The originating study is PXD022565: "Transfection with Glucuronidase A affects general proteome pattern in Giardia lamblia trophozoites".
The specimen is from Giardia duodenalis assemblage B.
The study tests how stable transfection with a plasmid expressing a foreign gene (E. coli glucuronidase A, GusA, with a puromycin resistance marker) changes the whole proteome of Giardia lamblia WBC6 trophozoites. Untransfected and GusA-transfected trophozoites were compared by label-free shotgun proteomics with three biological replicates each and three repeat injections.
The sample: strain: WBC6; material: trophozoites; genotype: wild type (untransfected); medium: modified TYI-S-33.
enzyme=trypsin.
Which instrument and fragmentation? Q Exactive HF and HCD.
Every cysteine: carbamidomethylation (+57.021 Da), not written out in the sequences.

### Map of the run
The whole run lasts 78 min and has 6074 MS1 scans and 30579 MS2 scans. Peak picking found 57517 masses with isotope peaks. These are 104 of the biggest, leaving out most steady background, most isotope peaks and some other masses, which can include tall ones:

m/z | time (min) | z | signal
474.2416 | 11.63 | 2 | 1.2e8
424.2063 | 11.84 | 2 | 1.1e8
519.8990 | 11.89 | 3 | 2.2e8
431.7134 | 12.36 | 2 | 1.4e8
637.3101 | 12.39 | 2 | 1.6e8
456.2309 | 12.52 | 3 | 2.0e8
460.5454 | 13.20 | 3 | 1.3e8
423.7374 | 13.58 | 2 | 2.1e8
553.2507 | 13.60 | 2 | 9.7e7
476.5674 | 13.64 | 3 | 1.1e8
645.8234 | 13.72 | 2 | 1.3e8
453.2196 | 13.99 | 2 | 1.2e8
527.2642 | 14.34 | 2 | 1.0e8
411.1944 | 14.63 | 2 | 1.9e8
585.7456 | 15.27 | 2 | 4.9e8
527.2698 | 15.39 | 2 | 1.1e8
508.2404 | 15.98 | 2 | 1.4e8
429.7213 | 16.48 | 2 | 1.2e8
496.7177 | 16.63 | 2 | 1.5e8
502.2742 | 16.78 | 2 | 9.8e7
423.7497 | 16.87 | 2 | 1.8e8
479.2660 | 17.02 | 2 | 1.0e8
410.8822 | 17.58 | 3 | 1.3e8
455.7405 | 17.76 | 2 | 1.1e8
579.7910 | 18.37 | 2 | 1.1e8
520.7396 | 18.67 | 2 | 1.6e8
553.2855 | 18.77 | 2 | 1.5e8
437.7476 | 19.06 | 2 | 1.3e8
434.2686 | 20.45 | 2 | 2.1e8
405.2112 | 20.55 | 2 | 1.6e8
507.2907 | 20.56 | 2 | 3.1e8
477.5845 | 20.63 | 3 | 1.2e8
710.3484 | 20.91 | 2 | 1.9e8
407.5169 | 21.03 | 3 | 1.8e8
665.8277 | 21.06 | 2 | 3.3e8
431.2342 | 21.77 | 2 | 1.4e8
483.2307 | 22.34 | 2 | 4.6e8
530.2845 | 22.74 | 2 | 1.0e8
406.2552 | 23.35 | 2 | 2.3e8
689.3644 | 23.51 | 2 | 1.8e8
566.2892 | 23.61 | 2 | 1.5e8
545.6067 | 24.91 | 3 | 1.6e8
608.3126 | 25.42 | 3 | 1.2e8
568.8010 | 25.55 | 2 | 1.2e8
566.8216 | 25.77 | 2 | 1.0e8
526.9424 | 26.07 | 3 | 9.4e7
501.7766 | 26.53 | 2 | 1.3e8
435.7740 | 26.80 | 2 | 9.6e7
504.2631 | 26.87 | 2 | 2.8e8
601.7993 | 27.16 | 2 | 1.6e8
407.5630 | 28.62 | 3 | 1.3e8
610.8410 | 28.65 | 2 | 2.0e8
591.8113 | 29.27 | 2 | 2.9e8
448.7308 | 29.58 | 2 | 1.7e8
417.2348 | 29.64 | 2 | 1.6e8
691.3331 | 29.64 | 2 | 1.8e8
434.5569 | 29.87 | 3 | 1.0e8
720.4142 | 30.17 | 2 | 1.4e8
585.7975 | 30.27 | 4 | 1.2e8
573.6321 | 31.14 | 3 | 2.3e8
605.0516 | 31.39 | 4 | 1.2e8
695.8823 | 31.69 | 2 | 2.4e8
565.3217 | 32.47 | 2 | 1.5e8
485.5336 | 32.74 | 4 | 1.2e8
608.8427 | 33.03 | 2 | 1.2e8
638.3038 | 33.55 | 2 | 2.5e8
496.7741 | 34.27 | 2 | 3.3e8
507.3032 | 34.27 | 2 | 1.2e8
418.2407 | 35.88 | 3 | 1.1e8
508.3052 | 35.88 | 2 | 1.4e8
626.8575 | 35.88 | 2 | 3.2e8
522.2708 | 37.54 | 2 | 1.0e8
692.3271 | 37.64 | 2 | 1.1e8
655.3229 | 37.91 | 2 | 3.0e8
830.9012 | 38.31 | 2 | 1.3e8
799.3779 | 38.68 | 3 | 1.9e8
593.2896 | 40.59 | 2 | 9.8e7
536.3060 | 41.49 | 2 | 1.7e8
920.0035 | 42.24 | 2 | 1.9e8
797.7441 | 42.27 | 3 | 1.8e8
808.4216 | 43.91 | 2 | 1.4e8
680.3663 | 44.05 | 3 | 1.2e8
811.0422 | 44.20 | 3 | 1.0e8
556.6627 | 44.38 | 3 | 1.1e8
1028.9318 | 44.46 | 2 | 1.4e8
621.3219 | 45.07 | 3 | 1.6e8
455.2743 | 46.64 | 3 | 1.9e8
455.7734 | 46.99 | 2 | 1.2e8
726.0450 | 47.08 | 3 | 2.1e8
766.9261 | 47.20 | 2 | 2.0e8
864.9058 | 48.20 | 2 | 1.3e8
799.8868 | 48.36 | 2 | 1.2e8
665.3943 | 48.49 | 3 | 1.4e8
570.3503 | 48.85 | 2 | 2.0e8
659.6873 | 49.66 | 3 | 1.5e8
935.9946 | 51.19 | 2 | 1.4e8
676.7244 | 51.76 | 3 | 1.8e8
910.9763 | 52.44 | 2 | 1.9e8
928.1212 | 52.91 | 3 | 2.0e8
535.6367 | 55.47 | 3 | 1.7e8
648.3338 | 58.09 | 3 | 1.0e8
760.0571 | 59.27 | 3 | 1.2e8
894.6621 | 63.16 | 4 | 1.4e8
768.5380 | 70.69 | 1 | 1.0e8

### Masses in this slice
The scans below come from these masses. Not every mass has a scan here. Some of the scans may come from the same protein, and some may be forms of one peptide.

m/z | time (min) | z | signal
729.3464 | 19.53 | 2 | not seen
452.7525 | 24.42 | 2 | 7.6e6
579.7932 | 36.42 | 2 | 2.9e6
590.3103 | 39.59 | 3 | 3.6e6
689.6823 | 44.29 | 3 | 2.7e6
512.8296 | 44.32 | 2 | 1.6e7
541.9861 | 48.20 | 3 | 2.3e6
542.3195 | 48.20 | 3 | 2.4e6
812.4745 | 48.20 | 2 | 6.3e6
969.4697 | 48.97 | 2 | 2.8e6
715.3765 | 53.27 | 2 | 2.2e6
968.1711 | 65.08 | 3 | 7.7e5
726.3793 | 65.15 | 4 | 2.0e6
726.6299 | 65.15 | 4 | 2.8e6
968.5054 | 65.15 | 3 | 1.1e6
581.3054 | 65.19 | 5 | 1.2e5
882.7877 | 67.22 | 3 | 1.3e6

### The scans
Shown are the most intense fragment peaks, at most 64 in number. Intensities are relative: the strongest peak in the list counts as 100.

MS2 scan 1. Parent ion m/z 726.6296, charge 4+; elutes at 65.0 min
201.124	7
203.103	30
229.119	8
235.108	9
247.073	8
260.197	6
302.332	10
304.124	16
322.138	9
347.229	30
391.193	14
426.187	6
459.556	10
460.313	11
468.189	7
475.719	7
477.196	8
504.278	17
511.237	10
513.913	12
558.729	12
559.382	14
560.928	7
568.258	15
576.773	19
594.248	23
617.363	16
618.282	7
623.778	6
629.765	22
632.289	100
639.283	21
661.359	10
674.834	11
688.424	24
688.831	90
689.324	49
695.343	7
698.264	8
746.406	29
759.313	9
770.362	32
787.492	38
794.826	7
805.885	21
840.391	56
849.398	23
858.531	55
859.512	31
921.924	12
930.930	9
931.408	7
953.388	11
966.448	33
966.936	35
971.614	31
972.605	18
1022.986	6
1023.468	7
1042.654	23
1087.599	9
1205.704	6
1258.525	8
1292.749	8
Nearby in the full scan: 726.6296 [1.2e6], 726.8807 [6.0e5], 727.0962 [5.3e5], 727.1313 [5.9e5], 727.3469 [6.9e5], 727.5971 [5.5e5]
Interpreted peaks:
y2 +LK: 260.197
y3 +S: 347.229
y4 +L: 460.313
y5 +V: 559.382
y6 +E: 688.424
y7 +V: 787.492
y8 +A: 858.531
y9 +I: 971.614
y10 +A: 1042.654
y11 +Y: 1205.704
y12 +S: 1292.749
b5: 639.283
b7++ +PD: 426.187
b8++ +V: 475.719
b9++ +A: 511.237
b10++ +N: 568.258
b11++ +Q: 632.289
b12++ +L: 688.831
b12+++: 459.556
b13++ +Y: 770.362
b13+++: 513.913
b14++ +A: 805.885
b15++ +S: 849.398
b16++ +Y: 930.930
b17++ +A: 966.448
b18++ +I: 1022.986
b11-NH3++: 623.778
b15-H2O++: 840.391
b16-H2O++: 921.924
LS internal: 201.124
VE internal: 229.119
YA internal: 235.108
YAS internal: 322.138
Hits: {"TREDHPDVANQLYASYAIAVEVLSLK isolated at M+1": 0.99}

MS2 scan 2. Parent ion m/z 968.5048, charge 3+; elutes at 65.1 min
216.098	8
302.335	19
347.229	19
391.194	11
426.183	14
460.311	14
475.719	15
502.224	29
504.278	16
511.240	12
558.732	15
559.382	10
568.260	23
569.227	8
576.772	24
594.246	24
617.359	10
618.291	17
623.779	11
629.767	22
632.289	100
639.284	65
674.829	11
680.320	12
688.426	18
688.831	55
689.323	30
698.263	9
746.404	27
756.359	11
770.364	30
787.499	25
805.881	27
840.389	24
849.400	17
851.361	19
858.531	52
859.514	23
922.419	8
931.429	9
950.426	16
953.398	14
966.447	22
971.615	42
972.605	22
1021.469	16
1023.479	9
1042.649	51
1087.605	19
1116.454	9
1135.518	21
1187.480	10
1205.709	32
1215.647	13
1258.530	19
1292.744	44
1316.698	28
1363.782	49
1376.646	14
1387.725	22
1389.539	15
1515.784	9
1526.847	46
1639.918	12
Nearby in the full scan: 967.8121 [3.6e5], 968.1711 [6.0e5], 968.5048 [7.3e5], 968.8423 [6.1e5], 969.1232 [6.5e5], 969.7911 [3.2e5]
Interpreted peaks:
y3 +SLK: 347.229
y4 +L: 460.311
y5 +V: 559.382
y6 +E: 688.426
y7 +V: 787.499
y8 +A: 858.531
y9 +I: 971.615
y10 +A: 1042.649
y11 +Y: 1205.709
y12 +S: 1292.744
y13 +A: 1363.782
y14 +Y: 1526.847
y15 +L: 1639.918
b4: 502.224
b5 +H: 639.284
b7 +PD: 851.361
b7++: 426.183
b8 +V: 950.426
b8++: 475.719
b9 +A: 1021.469
b9++: 511.240
b10 +N: 1135.518
b10++: 568.260
b11++ +Q: 632.289
b12 +L: 1376.646
b12++: 688.831
b13++ +Y: 770.364
b14++ +A: 805.881
b15++ +S: 849.400
b17++ +YA: 966.447
b11-NH3++: 623.779
b12-NH3++: 680.320
b15-H2O++: 840.389
b16-NH3++: 922.419
Hits: {"TREDHPDVANQLYASYAIAVEVLSLK isolated at M+1": 0.99}

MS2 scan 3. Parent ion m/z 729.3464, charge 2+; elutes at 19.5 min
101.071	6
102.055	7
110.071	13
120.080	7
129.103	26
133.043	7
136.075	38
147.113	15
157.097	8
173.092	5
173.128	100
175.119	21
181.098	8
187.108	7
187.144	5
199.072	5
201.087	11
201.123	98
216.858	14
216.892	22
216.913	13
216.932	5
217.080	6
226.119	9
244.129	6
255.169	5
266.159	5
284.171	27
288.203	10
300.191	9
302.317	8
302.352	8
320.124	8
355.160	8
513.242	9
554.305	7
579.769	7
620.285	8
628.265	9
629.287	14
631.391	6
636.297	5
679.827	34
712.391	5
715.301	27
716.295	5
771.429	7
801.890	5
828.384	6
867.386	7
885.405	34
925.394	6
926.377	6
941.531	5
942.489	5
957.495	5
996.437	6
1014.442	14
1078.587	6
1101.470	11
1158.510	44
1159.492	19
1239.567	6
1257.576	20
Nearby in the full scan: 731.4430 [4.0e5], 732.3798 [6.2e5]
Interpreted peaks:
y1 +K: 147.113
y2 +H: 284.171
y4 +ND: 513.242
y5 +D: 628.265
y6 +S: 715.301
y7 +L: 828.384
y8 +G: 885.405
y9 +E: 1014.442
y10 +S: 1101.470
y11 +G: 1158.510
y12 +V: 1257.576
y12++: 629.287
b2 +SI: 201.123
b3 +V: 300.191
y1-H2O: 129.103
y2-H2O: 266.159
y8-H2O: 867.386
y9-H2O: 996.437
y12-H2O: 1239.567
y12-H2O++: 620.285
a2: 173.128
VG internal: 157.097
SE-H2O internal: 199.072
SE internal: 217.080
VGS-H2O internal: 226.119
VGS internal: 244.129
immonium E: 102.055
immonium H: 110.071
Hits: {"SIVGSEGLSDNDHK": 0.99}

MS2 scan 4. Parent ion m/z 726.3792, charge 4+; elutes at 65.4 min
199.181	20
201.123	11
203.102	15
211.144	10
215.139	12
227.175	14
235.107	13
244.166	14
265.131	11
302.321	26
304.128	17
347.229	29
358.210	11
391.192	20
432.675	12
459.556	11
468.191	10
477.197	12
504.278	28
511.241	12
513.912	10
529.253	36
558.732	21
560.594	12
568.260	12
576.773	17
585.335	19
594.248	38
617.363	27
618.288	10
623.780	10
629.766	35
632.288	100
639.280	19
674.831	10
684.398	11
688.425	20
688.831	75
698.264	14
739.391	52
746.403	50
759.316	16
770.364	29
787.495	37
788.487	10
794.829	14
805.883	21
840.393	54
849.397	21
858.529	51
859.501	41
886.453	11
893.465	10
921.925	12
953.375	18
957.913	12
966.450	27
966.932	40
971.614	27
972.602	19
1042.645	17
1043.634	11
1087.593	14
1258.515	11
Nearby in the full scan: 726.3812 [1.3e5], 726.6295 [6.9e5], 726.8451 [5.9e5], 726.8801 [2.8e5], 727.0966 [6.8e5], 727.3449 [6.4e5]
Interpreted peaks:
y3 +SLK: 347.229
y6 +EVL: 688.425
y7 +V: 787.495
y8 +A: 858.529
y9 +I: 971.614
y10 +A: 1042.645
b5: 639.280
b9++: 511.241
b10++ +N: 568.260
b11++ +Q: 632.288
b12++ +L: 688.831
b12+++: 459.556
b13++ +Y: 770.364
b13+++: 513.912
b14++ +A: 805.883
b15++ +S: 849.397
b17++ +YA: 966.450
b11-NH3++: 623.780
b15-H2O++: 840.393
b16-H2O++: 921.925
LS internal: 201.123
YA internal: 235.107
Hits: {"TREDHPDVANQLYASYAIAVEVLSLK": 0.99}
Further peaks fit a co-eluting peptide: RHCDEPSAYAAMQATQDLIEIITDR (4+), giving y3 391.192, y4 504.278, y5 617.363, b5 698.264, y6 746.403, y9 1087.593

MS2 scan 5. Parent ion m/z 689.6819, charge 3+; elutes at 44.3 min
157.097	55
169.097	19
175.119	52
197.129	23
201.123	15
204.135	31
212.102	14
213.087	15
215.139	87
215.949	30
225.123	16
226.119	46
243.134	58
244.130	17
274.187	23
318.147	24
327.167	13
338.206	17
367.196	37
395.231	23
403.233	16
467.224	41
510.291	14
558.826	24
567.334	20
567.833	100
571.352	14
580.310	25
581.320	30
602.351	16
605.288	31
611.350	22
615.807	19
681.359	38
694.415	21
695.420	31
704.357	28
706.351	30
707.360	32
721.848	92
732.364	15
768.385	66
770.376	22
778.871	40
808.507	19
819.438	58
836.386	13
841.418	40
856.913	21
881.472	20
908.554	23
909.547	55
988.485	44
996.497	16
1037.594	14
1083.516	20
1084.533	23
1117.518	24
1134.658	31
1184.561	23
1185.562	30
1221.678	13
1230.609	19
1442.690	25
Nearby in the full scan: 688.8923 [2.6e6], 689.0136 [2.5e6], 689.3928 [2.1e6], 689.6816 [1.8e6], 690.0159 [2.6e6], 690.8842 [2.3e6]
Interpreted peaks:
y1 +R: 175.119
y3 +YE: 467.224
y4 +I: 580.310
y5 +T: 681.359
y6 +S: 768.385
y7 +L: 881.472
y8 +D: 996.497
b6: 706.351
b7 +L: 819.438
b10 +YSD: 1184.561
b2-NH3: 169.097
GYP internal: 318.147
b6 isotope: 707.360
b10 isotope: 1185.562
Hits: {"KGYPPYLYSDLSTIYER isolated at M+2": 0.99}

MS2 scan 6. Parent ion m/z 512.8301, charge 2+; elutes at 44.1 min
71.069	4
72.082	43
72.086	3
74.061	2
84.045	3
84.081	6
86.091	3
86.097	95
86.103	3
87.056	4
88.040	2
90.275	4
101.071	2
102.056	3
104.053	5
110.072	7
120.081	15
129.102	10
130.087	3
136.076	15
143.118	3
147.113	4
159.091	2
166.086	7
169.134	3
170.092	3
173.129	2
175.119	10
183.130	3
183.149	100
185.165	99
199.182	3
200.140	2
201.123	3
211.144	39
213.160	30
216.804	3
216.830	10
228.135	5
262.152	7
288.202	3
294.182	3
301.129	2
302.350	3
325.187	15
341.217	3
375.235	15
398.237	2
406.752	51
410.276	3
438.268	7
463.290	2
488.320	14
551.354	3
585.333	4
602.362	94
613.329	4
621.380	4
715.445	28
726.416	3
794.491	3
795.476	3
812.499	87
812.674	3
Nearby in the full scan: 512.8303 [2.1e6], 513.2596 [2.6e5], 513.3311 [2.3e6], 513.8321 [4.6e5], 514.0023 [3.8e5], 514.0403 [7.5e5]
Interpreted peaks:
y1 +R: 175.119
y2 +S: 262.152
y3 +L: 375.235
y4 +L: 488.320
y5 +N: 602.362
y6 +I: 715.445
y7 +P: 812.499
y7++: 406.752
y8++ +L: 463.290
b2 +VL: 213.160
y5-NH3: 585.333
y7-H2O: 794.491
y7-NH3: 795.476
y7-NH3++: 398.237
a2: 185.165
LS-CO internal: 173.129
LP-CO internal: 183.149
IN-CO internal: 200.140
LS internal: 201.123
LP internal: 211.144
IN internal: 228.135
PIN internal: 325.187
INL internal: 341.217
LPIN internal: 438.268
PINLL internal: 551.354
immonium V: 72.082
immonium L/I: 86.097
immonium N: 87.056
Hits: {"VLPINLLSR": 0.99}

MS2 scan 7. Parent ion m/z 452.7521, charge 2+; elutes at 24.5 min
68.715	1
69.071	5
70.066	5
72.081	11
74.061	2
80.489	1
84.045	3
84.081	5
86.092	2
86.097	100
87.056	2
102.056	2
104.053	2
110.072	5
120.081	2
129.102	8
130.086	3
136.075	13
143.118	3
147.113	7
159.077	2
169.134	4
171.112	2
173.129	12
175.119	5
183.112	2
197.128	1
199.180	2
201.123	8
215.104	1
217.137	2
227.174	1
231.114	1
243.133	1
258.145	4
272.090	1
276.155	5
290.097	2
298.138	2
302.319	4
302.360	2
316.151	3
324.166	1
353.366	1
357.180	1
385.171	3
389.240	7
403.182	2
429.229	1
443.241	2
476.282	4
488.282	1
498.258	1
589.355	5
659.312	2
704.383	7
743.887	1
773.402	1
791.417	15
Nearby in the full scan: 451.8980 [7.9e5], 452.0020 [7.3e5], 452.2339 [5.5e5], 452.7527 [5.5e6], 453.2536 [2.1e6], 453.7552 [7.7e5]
Interpreted peaks:
y1 +K: 147.113
y2 +E: 276.155
y3 +L: 389.240
y5 +SI: 589.355
y6 +D: 704.383
y7 +S: 791.417
b2 +IS: 201.123
b3 +D: 316.151
b4 +S: 403.182
y1-H2O: 129.102
y1-NH3: 130.086
y2-H2O: 258.145
y7-H2O: 773.402
b2-H2O: 183.112
b3-H2O: 298.138
b4-H2O: 385.171
b5-H2O: 498.258
a2: 173.129
IL-CO internal: 199.180
IL internal: 227.174
LE internal: 243.133
SDS-H2O internal: 272.090
SDS internal: 290.097
immonium E-H2O: 84.045
immonium K-NH3: 84.081
immonium L/I: 86.097
immonium E: 102.056
Hits: {"ISDSILEK": 0.99}

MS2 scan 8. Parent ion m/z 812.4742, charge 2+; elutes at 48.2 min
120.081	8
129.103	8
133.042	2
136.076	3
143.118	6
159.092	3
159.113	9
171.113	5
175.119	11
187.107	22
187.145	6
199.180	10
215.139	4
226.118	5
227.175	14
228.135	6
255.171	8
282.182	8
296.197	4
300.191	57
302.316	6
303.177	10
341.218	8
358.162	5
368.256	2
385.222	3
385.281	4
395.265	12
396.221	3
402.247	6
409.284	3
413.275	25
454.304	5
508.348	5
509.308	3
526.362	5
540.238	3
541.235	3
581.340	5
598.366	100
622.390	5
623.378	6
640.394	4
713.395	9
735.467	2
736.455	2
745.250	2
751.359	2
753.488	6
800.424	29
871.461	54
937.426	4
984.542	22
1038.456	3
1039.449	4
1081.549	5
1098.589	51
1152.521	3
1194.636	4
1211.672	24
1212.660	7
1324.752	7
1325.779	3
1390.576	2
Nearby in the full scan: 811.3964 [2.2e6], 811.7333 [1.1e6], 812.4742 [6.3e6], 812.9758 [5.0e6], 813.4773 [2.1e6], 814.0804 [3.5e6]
Interpreted peaks:
y1 +R: 175.119
y2 +Q: 303.177
y3 +V: 402.247
y5 +PV: 598.366
y6 +D: 713.395
y7 +S: 800.424
y8 +A: 871.461
y9 +L: 984.542
y10 +N: 1098.589
y11 +L: 1211.672
y12 +L: 1324.752
b2 +SV: 187.107
b3 +I: 300.191
b4 +L: 413.275
b5 +L: 526.362
b7 +NL: 753.488
y3-NH3: 385.222
y5-NH3: 581.340
y11-NH3: 1194.636
b3-H2O: 282.182
b4-H2O: 395.265
b5-H2O: 508.348
b6-H2O: 622.390
b6-NH3: 623.378
b7-NH3: 736.455
a2: 159.113
a4: 385.281
IL-CO internal: 199.180
IL internal: 227.175
LN internal: 228.135
PVV internal: 296.197
LLN internal: 341.218
ILLN internal: 454.304
Hits: {"SVILLNLASDPVVQR": 0.99}

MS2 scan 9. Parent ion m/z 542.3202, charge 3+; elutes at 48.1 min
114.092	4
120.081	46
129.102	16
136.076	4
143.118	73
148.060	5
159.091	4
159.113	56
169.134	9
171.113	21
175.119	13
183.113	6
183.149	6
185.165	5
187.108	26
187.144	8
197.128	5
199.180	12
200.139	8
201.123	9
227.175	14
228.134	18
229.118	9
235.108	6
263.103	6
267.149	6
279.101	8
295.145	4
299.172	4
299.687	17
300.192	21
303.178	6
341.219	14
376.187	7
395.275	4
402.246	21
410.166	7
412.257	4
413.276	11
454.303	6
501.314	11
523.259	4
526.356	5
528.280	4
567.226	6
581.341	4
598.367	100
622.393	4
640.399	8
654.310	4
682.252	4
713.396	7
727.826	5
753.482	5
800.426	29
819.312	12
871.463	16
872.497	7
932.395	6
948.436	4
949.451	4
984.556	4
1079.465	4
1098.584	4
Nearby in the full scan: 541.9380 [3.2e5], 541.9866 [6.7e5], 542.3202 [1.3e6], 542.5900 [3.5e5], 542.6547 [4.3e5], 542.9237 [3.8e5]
Interpreted peaks:
y1 +R: 175.119
y2 +Q: 303.178
y3 +V: 402.246
y4 +V: 501.314
y5 +P: 598.367
y5++: 299.687
y6 +D: 713.396
y7 +S: 800.426
y8 +A: 871.463
y9 +L: 984.556
y10 +N: 1098.584
b2 +SV: 187.108
b3 +I: 300.192
b4 +L: 413.276
b5 +L: 526.356
b6 +N: 640.399
b7 +L: 753.482
y5-NH3: 581.341
b6-H2O: 622.393
a2: 159.113
PV-CO internal: 169.134
PV internal: 197.128
IL-CO internal: 199.180
LN-CO internal: 200.139
IL internal: 227.175
LN internal: 228.134
NLA internal: 299.172
LLN internal: 341.219
LNLA internal: 412.257
ILLN internal: 454.303
Hits: {"SVILLNLASDPVVQR isolated at M+1": 0.99}

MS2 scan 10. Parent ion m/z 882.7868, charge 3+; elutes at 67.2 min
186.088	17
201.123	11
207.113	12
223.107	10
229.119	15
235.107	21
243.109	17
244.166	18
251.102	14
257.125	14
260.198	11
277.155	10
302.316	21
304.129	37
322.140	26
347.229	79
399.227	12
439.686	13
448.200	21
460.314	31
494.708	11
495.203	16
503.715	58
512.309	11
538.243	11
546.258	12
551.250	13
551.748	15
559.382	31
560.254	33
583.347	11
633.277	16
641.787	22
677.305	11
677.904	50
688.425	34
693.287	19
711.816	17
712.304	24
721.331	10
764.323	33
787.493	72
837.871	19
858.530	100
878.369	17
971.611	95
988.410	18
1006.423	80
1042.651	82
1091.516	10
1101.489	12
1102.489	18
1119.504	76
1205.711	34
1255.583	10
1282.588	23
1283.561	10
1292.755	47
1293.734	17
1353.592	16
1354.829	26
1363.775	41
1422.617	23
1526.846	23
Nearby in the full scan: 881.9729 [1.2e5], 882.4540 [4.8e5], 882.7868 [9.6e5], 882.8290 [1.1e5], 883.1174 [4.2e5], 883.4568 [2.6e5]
Interpreted peaks:
y2 +LK: 260.198
y3 +S: 347.229
y4 +L: 460.314
y5 +V: 559.382
y6 +E: 688.425
y7 +V: 787.493
y8 +A: 858.530
y9 +I: 971.611
y10 +A: 1042.651
y11 +Y: 1205.711
y12 +S: 1292.755
y13 +A: 1363.775
y14 +Y: 1526.846
b6: 693.287
b7 +A: 764.323
b8 +N: 878.369
b8++: 439.686
b9 +Q: 1006.423
b9++: 503.715
b10 +L: 1119.504
b10++: 560.254
b11 +Y: 1282.588
b11++: 641.787
b12 +A: 1353.592
b12++: 677.305
b15++ +SYA: 837.871
b9-H2O: 988.410
b9-H2O++: 494.708
b9-NH3++: 495.203
b10-H2O: 1101.489
b10-NH3: 1102.489
b10-H2O++: 551.250
b10-NH3++: 551.748
b11-NH3++: 633.277
b13-H2O: 1422.617
b13-H2O++: 711.816
b13-NH3++: 712.304
a10: 1091.516
AN internal: 186.088
LS internal: 201.123
YA-CO internal: 207.113
SY-CO internal: 223.107
VE internal: 229.119
YA internal: 235.107
NQ internal: 243.109
SY internal: 251.102
LY internal: 277.155
YAS-H2O internal: 304.129
YAS internal: 322.140
AVEV internal: 399.227
Hits: {"EDHPDVANQLYASYAIAVEVLSLK isolated at M+1": 0.99}

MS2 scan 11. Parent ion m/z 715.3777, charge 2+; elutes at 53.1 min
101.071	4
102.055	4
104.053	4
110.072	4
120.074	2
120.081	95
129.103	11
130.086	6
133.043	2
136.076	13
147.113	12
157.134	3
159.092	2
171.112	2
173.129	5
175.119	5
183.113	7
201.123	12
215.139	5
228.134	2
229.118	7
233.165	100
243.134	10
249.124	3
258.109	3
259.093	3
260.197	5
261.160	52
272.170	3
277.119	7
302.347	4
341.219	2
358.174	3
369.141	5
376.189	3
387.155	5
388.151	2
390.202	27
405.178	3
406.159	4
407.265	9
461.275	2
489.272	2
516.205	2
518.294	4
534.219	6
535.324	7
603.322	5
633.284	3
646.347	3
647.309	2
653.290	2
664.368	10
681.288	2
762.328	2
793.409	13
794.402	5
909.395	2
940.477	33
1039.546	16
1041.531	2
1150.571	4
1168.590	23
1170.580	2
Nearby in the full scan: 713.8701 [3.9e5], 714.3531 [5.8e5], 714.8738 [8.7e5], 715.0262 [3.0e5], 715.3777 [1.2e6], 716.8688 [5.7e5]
Interpreted peaks:
y1 +K: 147.113
y2 +L: 260.197
y3 +F: 407.265
y4 +Q: 535.324
y5 +E: 664.368
y6 +E: 793.409
y7 +F: 940.477
y8 +V: 1039.546
y9 +E: 1168.590
b2 +FL: 261.160
b3 +E: 390.202
b4 +V: 489.272
y1-H2O: 129.103
y1-NH3: 130.086
y4-NH3: 518.294
y9-H2O: 1150.571
a2: 233.165
a4: 461.275
EV-CO internal: 201.123
LE-CO internal: 215.139
EV internal: 229.118
LE internal: 243.134
FE-CO internal: 249.124
EQ internal: 258.109
EE internal: 259.093
FE internal: 277.119
EVF-H2O internal: 358.174
EVF internal: 376.189
FEE-H2O internal: 388.151
EQF internal: 405.178
FEE internal: 406.159
FEEQ internal: 534.219
immonium Q: 101.071
immonium E: 102.055
immonium F: 120.081
Hits: {"FLEVFEEQFLK isolated at M+1": 0.99}

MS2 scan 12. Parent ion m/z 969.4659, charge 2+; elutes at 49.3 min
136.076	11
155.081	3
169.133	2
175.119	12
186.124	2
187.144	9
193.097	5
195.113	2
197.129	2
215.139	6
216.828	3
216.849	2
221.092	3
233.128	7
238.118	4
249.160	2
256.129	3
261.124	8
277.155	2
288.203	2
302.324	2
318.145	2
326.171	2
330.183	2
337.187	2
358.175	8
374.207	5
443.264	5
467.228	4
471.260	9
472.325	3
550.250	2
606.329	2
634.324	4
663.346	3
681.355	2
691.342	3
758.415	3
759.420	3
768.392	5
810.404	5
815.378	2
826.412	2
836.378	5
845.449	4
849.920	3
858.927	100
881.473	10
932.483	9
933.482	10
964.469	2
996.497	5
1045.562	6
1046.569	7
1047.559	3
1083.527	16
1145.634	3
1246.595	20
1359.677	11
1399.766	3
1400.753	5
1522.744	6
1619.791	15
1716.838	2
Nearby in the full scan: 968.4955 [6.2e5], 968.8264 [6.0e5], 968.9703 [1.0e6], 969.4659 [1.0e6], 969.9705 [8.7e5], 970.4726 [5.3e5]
Interpreted peaks:
y1 +R: 175.119
y3 +YE: 467.228
y5 +TI: 681.355
y6 +S: 768.392
y7 +L: 881.473
y8 +D: 996.497
y9 +S: 1083.527
y10 +Y: 1246.595
y11 +L: 1359.677
y12 +Y: 1522.744
y13 +P: 1619.791
y13++: 810.404
y14 +P: 1716.838
y14++: 858.927
b2 +GY: 221.092
b3 +P: 318.145
b6 +PYL: 691.342
y5-H2O: 663.346
y14-H2O++: 849.920
a2: 193.097
TI-CO internal: 187.144
PP internal: 195.113
TI-H2O internal: 197.129
TI internal: 215.139
YP-CO internal: 233.128
YL-CO internal: 249.160
YP internal: 261.124
YL internal: 277.155
YPP internal: 358.175
PYL internal: 374.207
PPYL internal: 471.260
PPYLY internal: 634.324
immonium Y: 136.076
Hits: {"GYPPYLYSDLSTIYER isolated at M+1": 0.99}

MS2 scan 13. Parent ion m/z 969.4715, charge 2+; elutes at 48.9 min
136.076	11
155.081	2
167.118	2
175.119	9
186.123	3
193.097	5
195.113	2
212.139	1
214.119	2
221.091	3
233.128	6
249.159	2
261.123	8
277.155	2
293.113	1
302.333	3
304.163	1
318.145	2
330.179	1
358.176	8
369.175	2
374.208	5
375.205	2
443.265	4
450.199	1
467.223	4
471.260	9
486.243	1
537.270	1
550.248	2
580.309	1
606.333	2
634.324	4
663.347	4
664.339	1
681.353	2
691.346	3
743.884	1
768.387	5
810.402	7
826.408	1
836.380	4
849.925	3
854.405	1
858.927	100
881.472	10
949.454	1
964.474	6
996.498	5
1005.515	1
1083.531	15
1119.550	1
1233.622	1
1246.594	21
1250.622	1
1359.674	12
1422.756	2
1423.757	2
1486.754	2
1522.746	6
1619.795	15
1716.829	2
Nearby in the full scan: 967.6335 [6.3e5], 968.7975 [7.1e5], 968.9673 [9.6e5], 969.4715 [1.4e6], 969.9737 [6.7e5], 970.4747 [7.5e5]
Interpreted peaks:
y1 +R: 175.119
y2 +E: 304.163
y3 +Y: 467.223
y4 +I: 580.309
y5 +T: 681.353
y6 +S: 768.387
y7 +L: 881.472
y8 +D: 996.498
y9 +S: 1083.531
y10 +Y: 1246.594
y11 +L: 1359.674
y12 +Y: 1522.746
y13 +P: 1619.795
y13++: 810.402
y14 +P: 1716.829
y14++: 858.927
b2 +GY: 221.091
b3 +P: 318.145
b6 +PYL: 691.346
b7 +Y: 854.405
y3-NH3: 450.199
y5-H2O: 663.347
y14-H2O++: 849.925
a2: 193.097
a7: 826.408
PP-CO internal: 167.118
PP internal: 195.113
YP-CO internal: 233.128
YL-CO internal: 249.159
YP internal: 261.123
YL internal: 277.155
YE internal: 293.113
YPP internal: 358.176
PYL internal: 374.208
PPYL internal: 471.260
PYLY internal: 537.270
PPYLY internal: 634.324
immonium Y: 136.076
Hits: {"GYPPYLYSDLSTIYER isolated at M+1": 0.99}

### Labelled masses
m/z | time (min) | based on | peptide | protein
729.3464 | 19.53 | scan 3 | SIVGSEGLSDNDHK | Vacuolar ATP synthase subunit B (A0A132NZ60)
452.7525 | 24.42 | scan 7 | ISDSILEK | Vacuolar ATP synthase subunit B (A0A132NZ60)
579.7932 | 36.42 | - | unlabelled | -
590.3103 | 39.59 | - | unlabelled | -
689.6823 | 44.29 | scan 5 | KGYPPYLYSDLSTIYER isolated at M+2 | Vacuolar ATP synthase subunit B (A0A132NZ60)
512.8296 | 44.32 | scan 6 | VLPINLLSR | Vacuolar ATP synthase subunit B (A0A132NZ60)
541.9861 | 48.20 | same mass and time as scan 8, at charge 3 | SVILLNLASDPVVQR | Vacuolar ATP synthase subunit B (A0A132NZ60)
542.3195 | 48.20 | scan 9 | SVILLNLASDPVVQR isolated at M+1 | Vacuolar ATP synthase subunit B (A0A132NZ60)
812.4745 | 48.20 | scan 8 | SVILLNLASDPVVQR | Vacuolar ATP synthase subunit B (A0A132NZ60)
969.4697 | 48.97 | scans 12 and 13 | GYPPYLYSDLSTIYER isolated at M+1 | Vacuolar ATP synthase subunit B (A0A132NZ60)
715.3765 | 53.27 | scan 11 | FLEVFEEQFLK isolated at M+1 | Vacuolar ATP synthase subunit B (A0A132NZ60)
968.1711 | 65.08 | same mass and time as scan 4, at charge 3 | TREDHPDVANQLYASYAIAVEVLSLK | Vacuolar ATP synthase subunit B (A0A132NZ60)
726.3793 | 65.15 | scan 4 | TREDHPDVANQLYASYAIAVEVLSLK | Vacuolar ATP synthase subunit B (A0A132NZ60)
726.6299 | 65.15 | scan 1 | TREDHPDVANQLYASYAIAVEVLSLK isolated at M+1 | Vacuolar ATP synthase subunit B (A0A132NZ60)
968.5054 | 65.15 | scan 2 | TREDHPDVANQLYASYAIAVEVLSLK isolated at M+1 | Vacuolar ATP synthase subunit B (A0A132NZ60)
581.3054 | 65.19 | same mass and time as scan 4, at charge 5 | TREDHPDVANQLYASYAIAVEVLSLK | Vacuolar ATP synthase subunit B (A0A132NZ60)
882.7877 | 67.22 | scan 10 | EDHPDVANQLYASYAIAVEVLSLK isolated at M+1 | Vacuolar ATP synthase subunit B (A0A132NZ60)

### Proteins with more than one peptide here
- Scans 1, 2, 3, 4, 5, 6, 7, 8, 9, 10, 11, 12 and 13: 9 peptides of Vacuolar ATP synthase subunit B (QR46_0566, A0A132NZ60). These scans cover residues 236-250, 300-316, 390-429, 433-443 and 465-481 of its 498 residues.